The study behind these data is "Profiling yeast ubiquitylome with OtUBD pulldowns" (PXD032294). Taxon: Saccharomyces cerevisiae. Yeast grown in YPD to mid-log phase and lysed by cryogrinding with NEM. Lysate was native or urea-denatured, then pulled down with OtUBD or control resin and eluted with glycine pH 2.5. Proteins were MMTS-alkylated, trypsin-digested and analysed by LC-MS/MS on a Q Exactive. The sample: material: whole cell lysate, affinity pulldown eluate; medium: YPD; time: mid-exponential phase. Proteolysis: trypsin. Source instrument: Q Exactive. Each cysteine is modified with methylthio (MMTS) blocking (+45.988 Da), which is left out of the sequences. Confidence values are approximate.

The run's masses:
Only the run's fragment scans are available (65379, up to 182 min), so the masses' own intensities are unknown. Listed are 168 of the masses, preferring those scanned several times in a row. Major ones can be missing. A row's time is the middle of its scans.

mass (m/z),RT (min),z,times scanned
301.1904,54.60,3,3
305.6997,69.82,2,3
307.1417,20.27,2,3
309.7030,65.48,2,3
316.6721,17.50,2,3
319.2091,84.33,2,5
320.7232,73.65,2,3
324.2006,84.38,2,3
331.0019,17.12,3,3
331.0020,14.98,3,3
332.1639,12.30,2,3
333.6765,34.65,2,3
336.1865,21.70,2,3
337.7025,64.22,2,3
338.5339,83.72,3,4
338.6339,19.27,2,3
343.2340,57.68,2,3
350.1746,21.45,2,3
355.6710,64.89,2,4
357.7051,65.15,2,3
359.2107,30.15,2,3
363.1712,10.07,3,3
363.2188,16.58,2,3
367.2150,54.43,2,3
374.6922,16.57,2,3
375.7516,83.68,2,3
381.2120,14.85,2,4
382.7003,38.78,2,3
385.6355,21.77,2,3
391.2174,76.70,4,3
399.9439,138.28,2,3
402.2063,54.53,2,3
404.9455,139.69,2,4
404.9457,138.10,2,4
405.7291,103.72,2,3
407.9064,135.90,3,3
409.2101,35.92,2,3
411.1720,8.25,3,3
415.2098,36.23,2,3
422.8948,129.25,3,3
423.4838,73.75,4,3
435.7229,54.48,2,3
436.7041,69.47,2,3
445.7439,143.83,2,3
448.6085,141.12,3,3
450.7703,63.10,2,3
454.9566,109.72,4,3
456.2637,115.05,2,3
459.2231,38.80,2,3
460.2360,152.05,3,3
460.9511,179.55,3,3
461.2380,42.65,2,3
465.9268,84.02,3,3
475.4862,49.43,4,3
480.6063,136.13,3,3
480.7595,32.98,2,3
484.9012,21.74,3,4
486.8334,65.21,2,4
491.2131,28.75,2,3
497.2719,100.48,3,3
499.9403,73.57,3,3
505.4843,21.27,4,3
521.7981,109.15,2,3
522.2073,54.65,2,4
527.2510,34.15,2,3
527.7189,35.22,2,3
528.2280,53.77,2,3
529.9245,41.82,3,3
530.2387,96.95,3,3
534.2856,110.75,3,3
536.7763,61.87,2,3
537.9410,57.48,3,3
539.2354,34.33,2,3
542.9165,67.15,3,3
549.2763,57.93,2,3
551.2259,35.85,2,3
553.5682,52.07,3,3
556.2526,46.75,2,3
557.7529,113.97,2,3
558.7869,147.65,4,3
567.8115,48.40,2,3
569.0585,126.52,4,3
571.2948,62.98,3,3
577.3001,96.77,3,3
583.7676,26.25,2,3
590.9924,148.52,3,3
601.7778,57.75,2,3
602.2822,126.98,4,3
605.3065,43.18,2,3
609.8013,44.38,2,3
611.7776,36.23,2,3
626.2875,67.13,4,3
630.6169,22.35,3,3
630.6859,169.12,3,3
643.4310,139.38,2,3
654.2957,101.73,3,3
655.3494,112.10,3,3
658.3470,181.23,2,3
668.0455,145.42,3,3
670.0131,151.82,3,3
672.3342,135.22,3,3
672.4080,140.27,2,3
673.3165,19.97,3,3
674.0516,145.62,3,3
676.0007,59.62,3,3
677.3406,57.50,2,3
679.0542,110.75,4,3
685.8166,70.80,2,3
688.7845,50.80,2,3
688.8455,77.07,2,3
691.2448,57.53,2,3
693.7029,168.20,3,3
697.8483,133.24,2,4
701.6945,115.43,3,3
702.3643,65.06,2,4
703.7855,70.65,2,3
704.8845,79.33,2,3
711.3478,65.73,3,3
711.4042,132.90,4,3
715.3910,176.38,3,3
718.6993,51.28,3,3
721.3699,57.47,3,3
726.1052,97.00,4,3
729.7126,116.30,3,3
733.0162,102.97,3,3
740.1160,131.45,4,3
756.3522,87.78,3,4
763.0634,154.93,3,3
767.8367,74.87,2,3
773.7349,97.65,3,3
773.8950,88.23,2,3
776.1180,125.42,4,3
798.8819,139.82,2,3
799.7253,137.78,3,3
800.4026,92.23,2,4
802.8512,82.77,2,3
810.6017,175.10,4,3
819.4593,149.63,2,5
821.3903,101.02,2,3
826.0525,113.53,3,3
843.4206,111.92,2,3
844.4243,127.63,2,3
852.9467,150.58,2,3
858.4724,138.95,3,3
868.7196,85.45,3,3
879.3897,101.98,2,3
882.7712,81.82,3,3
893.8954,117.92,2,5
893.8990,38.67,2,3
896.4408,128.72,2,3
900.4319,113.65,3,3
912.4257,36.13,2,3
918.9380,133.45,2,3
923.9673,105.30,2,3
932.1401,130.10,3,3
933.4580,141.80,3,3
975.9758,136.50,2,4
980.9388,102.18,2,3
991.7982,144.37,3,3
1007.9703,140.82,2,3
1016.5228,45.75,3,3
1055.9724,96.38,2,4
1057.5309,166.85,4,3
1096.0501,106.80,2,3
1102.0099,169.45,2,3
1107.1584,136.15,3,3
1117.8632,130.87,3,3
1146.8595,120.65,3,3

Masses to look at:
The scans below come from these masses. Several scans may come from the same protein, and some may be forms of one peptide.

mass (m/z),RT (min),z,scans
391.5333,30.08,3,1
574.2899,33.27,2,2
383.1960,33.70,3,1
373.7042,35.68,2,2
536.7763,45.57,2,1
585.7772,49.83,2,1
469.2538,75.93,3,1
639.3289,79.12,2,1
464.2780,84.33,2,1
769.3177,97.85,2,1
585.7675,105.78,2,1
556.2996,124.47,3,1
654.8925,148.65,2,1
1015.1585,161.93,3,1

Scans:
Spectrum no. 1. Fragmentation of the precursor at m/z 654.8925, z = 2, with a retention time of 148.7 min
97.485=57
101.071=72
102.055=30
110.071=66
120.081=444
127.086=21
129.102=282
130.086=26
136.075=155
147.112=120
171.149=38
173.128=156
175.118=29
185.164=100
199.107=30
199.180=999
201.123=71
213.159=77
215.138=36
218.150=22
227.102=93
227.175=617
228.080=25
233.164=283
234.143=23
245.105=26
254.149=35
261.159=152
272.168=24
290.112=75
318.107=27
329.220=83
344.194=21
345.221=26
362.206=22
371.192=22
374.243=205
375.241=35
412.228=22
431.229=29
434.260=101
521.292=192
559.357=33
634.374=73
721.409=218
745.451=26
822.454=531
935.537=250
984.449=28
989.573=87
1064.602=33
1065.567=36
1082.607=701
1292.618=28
Peak annotations:
- 120.081: imm. F
- 129.102: y1-H2O
- 130.086: y1-NH3
- 147.112: y1
- 173.128: SI-CO internal
- 199.180: a2
- 201.123: SI internal
- 215.138: LT internal
- 227.175: b2
- 233.164: IF-CO internal
- 261.159: IF internal
- 329.220: y3-H2O
- 344.194: FLT-H2O internal
- 362.206: FLT internal
- 374.243: b3
- 434.260: y4
- 521.292: y5
- 634.374: y6
- 721.409: y7
- 822.454: y8
- 935.537: y9
- 1064.602: y10-H2O
- 1082.607: y10
Rank 1: IIFLTSISSSLK, probability 0.99

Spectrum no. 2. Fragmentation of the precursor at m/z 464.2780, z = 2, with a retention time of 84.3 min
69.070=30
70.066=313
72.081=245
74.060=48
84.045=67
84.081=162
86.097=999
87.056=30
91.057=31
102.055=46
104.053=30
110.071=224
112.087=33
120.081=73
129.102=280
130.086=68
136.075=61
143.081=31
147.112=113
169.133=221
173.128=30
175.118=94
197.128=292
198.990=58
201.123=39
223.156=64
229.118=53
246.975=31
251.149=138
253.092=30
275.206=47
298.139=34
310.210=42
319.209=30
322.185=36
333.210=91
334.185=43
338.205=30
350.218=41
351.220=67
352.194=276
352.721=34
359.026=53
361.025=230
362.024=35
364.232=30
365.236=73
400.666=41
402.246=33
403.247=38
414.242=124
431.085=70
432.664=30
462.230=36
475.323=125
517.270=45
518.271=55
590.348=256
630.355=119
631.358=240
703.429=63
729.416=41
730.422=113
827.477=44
Peak annotations:
- 84.045: a1
- 84.081: imm. K-NH3
- 86.097: imm. L/I
- 129.102: y1-H2O
- 130.086: y1-NH3
- 147.112: y1
- 197.128: a2
- 275.206: y2
- 310.210: a3
- 338.205: b3
- 475.323: y4
- 590.348: y5
- 703.429: y6
Rank 1: [-17.0265]-QLIDSLKK, probability 0.99

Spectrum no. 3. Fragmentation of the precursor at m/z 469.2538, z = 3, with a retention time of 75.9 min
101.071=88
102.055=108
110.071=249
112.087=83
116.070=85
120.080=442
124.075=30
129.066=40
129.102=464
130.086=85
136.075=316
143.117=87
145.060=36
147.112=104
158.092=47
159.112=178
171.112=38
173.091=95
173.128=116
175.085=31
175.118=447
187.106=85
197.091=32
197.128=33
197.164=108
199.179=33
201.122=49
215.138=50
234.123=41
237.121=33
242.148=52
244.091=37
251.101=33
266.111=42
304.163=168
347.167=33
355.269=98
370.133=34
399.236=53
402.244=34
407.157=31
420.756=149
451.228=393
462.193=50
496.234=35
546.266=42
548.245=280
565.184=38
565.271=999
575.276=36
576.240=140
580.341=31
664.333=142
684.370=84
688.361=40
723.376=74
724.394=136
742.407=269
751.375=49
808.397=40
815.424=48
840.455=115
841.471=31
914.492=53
Peak annotations:
- 101.071: imm. Q
- 102.055: imm. E
- 112.087: imm. R-NH3
- 120.080: imm. F
- 145.060: GS internal
- 158.092: y1-NH3
- 159.112: SV-CO internal
- 175.118: y1
- 187.106: SV internal
- 242.148: LQ internal
- 244.091: QN[+0.9840] internal
- 304.163: y2
- 355.269: b3
- 451.228: y3
- 548.245: y4-NH3
- 565.271: y4
- 580.341: b5-H2O
- 664.333: y5
- 724.394: b7-H2O
- 742.407: b7
- 751.375: y6
- 808.397: y7
- 841.471: b8
Rank 1: KILQN[+0.9840]GSVNFER, probability 0.85; alternatively KILQ[+0.9840]NGSVNFER, probability 0.05

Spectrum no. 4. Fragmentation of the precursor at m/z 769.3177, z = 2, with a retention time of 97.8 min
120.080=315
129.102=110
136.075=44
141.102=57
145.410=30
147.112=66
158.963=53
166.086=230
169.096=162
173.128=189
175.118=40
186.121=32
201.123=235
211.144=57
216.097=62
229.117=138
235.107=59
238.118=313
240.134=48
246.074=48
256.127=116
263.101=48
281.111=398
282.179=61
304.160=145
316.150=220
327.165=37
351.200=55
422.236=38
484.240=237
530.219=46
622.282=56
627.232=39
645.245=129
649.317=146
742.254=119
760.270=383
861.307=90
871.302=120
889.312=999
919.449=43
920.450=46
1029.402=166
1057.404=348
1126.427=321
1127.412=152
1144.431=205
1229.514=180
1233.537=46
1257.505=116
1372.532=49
Peak annotations:
- 120.080: imm. F
- 141.102: PA-CO internal
- 166.086: y1
- 169.096: PA internal
- 173.128: SL-CO internal
- 201.123: SL internal
- 229.117: LD internal
- 238.118: PAS-H2O internal
- 256.127: PAS internal
- 263.101: y2-H2O
- 281.111: y2
- 316.150: SLD internal
- 484.240: PASLD internal
- 530.219: b4
- 627.232: b5-H2O
- 645.245: b5
- 649.317: y6
- 742.254: b6-H2O
- 760.270: b6
- 871.302: b7-H2O
- 889.312: b7
- 1029.402: a9
- 1057.404: b9
- 1126.427: b10-H2O
- 1127.412: b10-NH3
- 1144.431: b10
- 1229.514: a11
- 1257.505: b11
- 1372.532: b12
Rank 1: EREDDDEPASLDF, probability 0.99

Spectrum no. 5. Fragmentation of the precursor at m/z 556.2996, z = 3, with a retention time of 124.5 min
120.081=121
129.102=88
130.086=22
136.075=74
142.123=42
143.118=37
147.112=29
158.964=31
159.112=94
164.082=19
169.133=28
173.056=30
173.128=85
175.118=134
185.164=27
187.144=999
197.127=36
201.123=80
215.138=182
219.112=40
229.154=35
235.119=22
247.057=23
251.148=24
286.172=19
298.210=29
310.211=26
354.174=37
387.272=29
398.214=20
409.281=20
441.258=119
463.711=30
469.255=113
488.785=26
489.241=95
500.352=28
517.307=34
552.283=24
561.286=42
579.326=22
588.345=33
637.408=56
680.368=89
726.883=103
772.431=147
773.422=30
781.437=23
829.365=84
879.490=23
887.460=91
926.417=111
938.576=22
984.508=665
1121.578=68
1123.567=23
Peak annotations:
- 120.081: imm. F
- 175.118: y1
- 187.144: a2
- 197.127: b2-H2O
- 215.138: b2
- 219.112: AF internal
- 235.119: HP internal
- 251.148: IH internal
- 286.172: b3
- 469.255: AFIH internal
- 489.241: y5
- 552.283: y11-H2O++
- 561.286: y11++
- 726.883: y14++
- 772.431: y8
- 887.460: y9
- 984.508: y10
- 1121.578: y11
Rank 1: TIAFIHPDLGIGGAER, probability 0.99
Apparently also in the isolation window: SVPCTGFLSR [z=2] - y5 579.326, y6 680.368, y7 829.365, y8 926.417

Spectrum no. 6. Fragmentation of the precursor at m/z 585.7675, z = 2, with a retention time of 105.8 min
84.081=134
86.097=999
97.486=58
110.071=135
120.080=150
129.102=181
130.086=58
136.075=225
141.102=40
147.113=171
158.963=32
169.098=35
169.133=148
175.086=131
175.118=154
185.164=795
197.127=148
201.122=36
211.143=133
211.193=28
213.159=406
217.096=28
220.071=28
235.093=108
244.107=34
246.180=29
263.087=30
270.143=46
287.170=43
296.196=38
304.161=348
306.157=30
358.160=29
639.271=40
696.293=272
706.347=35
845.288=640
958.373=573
Peak annotations:
- 86.097: imm. L/I
- 136.075: imm. Y
- 175.118: y1
- 185.164: a2
- 213.159: b2
- 235.093: IC-CO internal
- 263.087: IC internal
- 304.161: y2
- 639.271: y5
- 696.293: y6
- 845.288: y7
- 958.373: y8
Rank 1: LVICGGYDER, probability 0.99

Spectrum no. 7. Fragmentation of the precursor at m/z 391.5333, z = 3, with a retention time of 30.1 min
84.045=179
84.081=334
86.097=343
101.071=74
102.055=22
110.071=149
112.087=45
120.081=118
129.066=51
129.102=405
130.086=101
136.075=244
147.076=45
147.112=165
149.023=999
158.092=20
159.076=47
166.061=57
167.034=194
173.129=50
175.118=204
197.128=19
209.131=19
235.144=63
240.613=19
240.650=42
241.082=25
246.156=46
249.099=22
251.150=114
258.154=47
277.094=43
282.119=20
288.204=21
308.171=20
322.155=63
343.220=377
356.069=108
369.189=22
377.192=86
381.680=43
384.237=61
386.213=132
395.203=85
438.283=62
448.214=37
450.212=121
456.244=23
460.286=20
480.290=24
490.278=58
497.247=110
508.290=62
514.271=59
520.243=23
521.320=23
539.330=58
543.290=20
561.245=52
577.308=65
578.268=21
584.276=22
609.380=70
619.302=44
Peak annotations:
- 84.045: imm. Q-NH3
- 86.097: imm. L/I
- 101.071: imm. Q
- 110.071: imm. H
- 112.087: imm. R-NH3
- 158.092: y1-NH3
- 175.118: y1
- 251.150: b2
- 258.154: y2-CH4SO
- 282.119: HGS internal
- 308.171: b3
- 322.155: y2
- 377.192: b4-H2O
- 386.213: y3-CH4SO
- 395.203: b4
- 450.212: y3
- 480.290: a5
- 490.278: b5-H2O
- 508.290: b5
- 514.271: y4-CH4SO
- 561.245: y4-NH3
- 577.308: b6-H2O
- 578.268: y4
Rank 1: LHGSLSQQM[+15.9949]R, probability 0.99

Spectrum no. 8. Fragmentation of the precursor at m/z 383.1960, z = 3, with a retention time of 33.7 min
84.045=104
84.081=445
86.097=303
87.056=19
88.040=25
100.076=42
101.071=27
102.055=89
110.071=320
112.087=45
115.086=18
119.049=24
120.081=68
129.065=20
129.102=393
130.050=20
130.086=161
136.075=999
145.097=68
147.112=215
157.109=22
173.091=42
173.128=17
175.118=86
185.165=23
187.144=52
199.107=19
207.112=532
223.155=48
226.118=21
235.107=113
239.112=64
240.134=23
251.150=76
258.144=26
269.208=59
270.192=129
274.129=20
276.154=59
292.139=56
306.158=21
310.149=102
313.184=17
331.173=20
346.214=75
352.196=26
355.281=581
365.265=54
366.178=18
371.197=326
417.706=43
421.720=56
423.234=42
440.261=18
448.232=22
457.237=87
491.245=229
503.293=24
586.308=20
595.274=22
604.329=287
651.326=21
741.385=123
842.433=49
Peak annotations:
- 84.045: imm. E-H2O
- 84.081: imm. K-NH3
- 86.097: imm. L/I
- 101.071: imm. Q
- 102.055: imm. E
- 110.071: imm. H
- 129.102: y1-H2O
- 130.086: y1-NH3
- 136.075: imm. Y
- 145.097: AT-CO internal
- 147.112: y1
- 173.091: AT internal
- 207.112: a2
- 223.155: HI-CO internal
- 235.107: b2
- 239.112: TH internal
- 251.150: HI internal
- 258.144: y2-H2O
- 276.154: y2
- 292.139: ATH-H2O internal
- 310.149: ATH internal
- 352.196: THI internal
- 371.197: y6++
- 421.720: y7++
- 423.234: ATHI internal
- 448.232: y8-H2O++
- 457.237: y8++
- 491.245: y4
- 604.329: y5
- 741.385: y6
- 842.433: y7
Rank 1: AYATHISQEK, probability 0.99

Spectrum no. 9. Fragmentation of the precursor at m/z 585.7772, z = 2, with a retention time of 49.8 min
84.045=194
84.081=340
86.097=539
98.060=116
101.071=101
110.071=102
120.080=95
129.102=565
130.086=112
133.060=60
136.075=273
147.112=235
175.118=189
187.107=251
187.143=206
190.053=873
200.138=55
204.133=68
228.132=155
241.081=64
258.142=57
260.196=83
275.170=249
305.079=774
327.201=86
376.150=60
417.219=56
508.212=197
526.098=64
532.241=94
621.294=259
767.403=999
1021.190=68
Peak annotations:
- 84.081: imm. K-NH3
- 86.097: imm. L/I
- 110.071: imm. H
- 129.102: y1-H2O
- 130.086: y1-NH3
- 147.112: y1
- 190.053: b1
- 241.081: b2-CH4SO
- 260.196: y2
- 305.079: b2
- 376.150: a3
- 508.212: PADSH internal
- 621.294: PADSHI internal
- 767.403: y7
Rank 1: [+42.0106]-M[+15.9949]DVPADSHIK, probability 0.99

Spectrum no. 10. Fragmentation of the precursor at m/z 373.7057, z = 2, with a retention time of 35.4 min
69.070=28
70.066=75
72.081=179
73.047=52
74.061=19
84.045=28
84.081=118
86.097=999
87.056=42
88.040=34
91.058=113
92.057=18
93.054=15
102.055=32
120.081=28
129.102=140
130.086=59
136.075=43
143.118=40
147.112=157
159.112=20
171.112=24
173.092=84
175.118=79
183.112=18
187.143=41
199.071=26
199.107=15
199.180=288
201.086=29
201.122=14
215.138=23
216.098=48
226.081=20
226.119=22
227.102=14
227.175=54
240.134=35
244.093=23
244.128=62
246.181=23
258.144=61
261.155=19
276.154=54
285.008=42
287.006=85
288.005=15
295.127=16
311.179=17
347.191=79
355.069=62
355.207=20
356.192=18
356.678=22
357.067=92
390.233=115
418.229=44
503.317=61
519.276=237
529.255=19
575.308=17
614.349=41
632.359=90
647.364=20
Peak annotations:
- 72.081: imm. V
- 84.045: imm. E-H2O
- 84.081: imm. K-NH3
- 86.097: imm. L/I
- 87.056: a1
- 102.055: imm. E
- 129.102: y1-H2O
- 130.086: y1-NH3
- 143.118: LG-CO internal
- 147.112: y1
- 171.112: LG internal
- 216.098: a2
- 226.081: b2-H2O
- 226.119: GSV-H2O internal
- 240.134: LGS-H2O internal
- 244.093: b2
- 244.128: GSV internal
- 246.181: y2
- 258.144: LGS internal
- 390.233: y4
- 503.317: y5
- 614.349: y6-H2O
- 632.359: y6
Rank 1: NELGSVK, probability 0.98

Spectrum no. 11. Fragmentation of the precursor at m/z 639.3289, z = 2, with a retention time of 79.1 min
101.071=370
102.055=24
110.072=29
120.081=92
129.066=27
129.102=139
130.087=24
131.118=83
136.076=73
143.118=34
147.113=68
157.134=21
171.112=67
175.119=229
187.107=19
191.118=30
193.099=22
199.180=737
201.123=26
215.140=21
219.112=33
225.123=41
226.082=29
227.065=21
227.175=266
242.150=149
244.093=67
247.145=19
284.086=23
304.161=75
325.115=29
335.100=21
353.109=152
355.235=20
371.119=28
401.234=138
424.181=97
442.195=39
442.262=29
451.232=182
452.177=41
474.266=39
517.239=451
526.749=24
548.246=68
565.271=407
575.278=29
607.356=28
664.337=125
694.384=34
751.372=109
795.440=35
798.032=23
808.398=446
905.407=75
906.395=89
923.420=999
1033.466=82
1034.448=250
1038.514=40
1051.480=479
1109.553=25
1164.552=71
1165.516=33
Relative to scan 3, this peptide measures about 128.10 Da lighter. Recurring here: scan 3's y1, y2, y3, y4, y5, y6 and y7. Moved by the same mass: that scan's b3 to 227.175 (b2 here).
Peak annotations:
- 101.071: imm. Q
- 102.055: imm. E
- 120.081: imm. F
- 175.119: y1
- 187.107: SV internal
- 199.180: a2
- 227.175: b2
- 242.150: LQ internal
- 244.093: QN[+0.9840] internal
- 304.161: y2
- 355.235: b3
- 451.232: y3
- 517.239: y9-H2O++
- 548.246: y4-NH3
- 565.271: y4
- 664.337: y5
- 751.372: y6
- 808.398: y7
- 905.407: y8-H2O
- 906.395: y8-NH3
- 923.420: y8
- 1033.466: y9-H2O
- 1034.448: y9-NH3
- 1051.480: y9
- 1164.552: y10
Rank 1: ILQN[+0.9840]GSVNFER, probability 0.99

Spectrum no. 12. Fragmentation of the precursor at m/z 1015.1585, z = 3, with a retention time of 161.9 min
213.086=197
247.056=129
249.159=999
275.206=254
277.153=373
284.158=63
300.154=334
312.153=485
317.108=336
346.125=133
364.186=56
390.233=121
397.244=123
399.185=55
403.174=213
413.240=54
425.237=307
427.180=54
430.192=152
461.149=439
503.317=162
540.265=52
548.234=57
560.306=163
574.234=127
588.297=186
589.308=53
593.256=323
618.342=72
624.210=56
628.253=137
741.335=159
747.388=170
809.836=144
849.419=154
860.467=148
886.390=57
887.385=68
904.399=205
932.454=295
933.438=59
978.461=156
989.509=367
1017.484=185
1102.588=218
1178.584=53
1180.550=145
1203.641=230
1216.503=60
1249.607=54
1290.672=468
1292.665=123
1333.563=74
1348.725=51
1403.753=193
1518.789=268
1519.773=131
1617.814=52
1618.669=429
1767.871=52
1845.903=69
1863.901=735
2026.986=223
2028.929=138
Peak annotations:
- 213.086: DP internal
- 247.056: PC internal
- 249.159: a2
- 275.206: y2
- 277.153: b2
- 312.153: PDV internal
- 317.108: SND internal
- 346.125: PCV internal
- 364.186: b3
- 390.233: y3
- 425.237: PDVI internal
- 427.180: DPDV internal
- 430.192: LSND internal
- 461.149: PCVD internal
- 503.317: y4
- 574.234: PCVDL internal
- 588.297: PDVIY internal
- 593.256: b5
- 618.342: y5
- 747.388: y6
- 860.467: y7
- 886.390: b8-H2O
- 904.399: b8
- 932.454: y16++
- 989.509: y8
- 1017.484: b9
- 1102.588: y9
- 1180.550: b10
- 1203.641: y10
- 1290.672: y11
- 1403.753: y12
- 1518.789: y13
- 1845.903: y16-H2O
- 1863.901: y16
Rank 1: YLSNDPDVIYPCVDLSTIEIEDIDKK, probability 0.99

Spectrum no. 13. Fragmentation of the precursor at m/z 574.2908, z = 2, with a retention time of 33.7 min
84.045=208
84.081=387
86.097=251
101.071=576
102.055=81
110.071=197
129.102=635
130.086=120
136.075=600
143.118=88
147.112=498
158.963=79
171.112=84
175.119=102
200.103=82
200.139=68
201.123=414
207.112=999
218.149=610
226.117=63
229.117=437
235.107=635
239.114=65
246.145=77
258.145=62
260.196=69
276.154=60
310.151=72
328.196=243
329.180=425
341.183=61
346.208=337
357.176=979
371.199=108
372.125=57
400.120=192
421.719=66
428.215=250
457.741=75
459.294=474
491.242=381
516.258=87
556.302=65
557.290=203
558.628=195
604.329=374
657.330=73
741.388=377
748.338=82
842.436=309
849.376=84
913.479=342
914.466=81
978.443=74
The same neutral mass as scan 8, in a different charge state and at about the same time. Shared peaks include scan 8's y1, y2, y4, y5, y6, y6++, y7 and y7++.
Peak annotations:
- 84.045: imm. E-H2O
- 84.081: imm. K-NH3
- 86.097: imm. L/I
- 101.071: imm. Q
- 102.055: imm. E
- 110.071: imm. H
- 129.102: y1-H2O
- 130.086: y1-NH3
- 136.075: imm. Y
- 147.112: y1
- 201.123: IS internal
- 207.112: a2
- 235.107: b2
- 239.114: TH internal
- 258.145: y2-H2O
- 276.154: y2
- 310.151: ATH internal
- 329.180: ISQ internal
- 371.199: y6++
- 421.719: y7++
- 491.242: y4
- 604.329: y5
- 657.330: b6
- 741.388: y6
- 842.436: y7
- 913.479: y8
Rank 1: AYATHISQEK, probability 0.99

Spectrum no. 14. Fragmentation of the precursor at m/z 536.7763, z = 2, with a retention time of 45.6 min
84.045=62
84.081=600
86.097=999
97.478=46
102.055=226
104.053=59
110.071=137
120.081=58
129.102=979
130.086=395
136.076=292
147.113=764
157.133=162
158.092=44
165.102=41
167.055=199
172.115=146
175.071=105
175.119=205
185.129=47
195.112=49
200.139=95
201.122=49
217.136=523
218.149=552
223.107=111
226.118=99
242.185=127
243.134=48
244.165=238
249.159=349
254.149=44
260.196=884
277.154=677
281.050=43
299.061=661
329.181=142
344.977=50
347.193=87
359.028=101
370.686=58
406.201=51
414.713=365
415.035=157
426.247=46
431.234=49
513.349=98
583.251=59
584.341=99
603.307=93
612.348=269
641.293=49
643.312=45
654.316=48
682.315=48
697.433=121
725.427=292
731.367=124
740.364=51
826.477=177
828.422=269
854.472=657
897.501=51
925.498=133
Peak annotations:
- 84.045: imm. E-H2O
- 84.081: imm. K-NH3
- 86.097: imm. L/I
- 102.055: imm. E
- 104.053: imm. M
- 129.102: y1-H2O
- 130.086: y1-NH3
- 147.113: y1
- 217.136: a2
- 406.201: y7-NH3++
- 414.713: y7++
- 603.307: y5
- 682.315: PQENNV internal
- 731.367: y6
- 828.422: y7
Rank 1: MLPQENNVK, probability 0.98

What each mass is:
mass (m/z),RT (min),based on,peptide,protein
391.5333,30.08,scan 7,LHGSLSQQM[+15.9949]R,DBP7
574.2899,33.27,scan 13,AYATHISQEK,DBP7
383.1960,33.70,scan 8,AYATHISQEK,DBP7
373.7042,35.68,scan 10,NELGSVK,PRI1
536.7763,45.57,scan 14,MLPQENNVK,TAE1
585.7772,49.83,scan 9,[+42.0106]-M[+15.9949]DVPADSHIK,TAE1
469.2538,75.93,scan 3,KILQN[+0.9840]GSVNFER,ALG2
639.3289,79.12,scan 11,ILQN[+0.9840]GSVNFER,ALG2
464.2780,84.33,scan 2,[-17.0265]-QLIDSLKK,PRI1
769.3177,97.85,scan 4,EREDDDEPASLDF,PRI1
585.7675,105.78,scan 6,LVICGGYDER,ALG2
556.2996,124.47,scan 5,TIAFIHPDLGIGGAER,ALG2
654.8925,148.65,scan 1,IIFLTSISSSLK,ALG2
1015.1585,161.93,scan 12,YLSNDPDVIYPCVDLSTIEIEDIDKK,ALG2

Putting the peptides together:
- Scans 1, 3, 5, 6, 11 and 12: 6 peptides of Alpha-1,3/1,6-mannosyltransferase ALG2 (ALG2, P43636). These scans cover residues 8-23, 182-207, 252-261, 307-318 and 396-407 of its 503 residues.
- Scans 2, 4 and 10: 3 peptides of DNA primase small subunit (PRI1, P10363). These scans cover residues 253-260, 389-395 and 397-409 of its 409 residues.
- Scans 7, 8 and 13: 2 peptides of ATP-dependent RNA helicase DBP7 (DBP7, P36120). These scans cover residues 487-496 and 667-676 of its 742 residues.
- Scans 9 and 14: 2 peptides of Alpha N-terminal protein methyltransferase 1 (TAE1, P38340). These scans cover residues 1-10 and 57-65 of its 232 residues.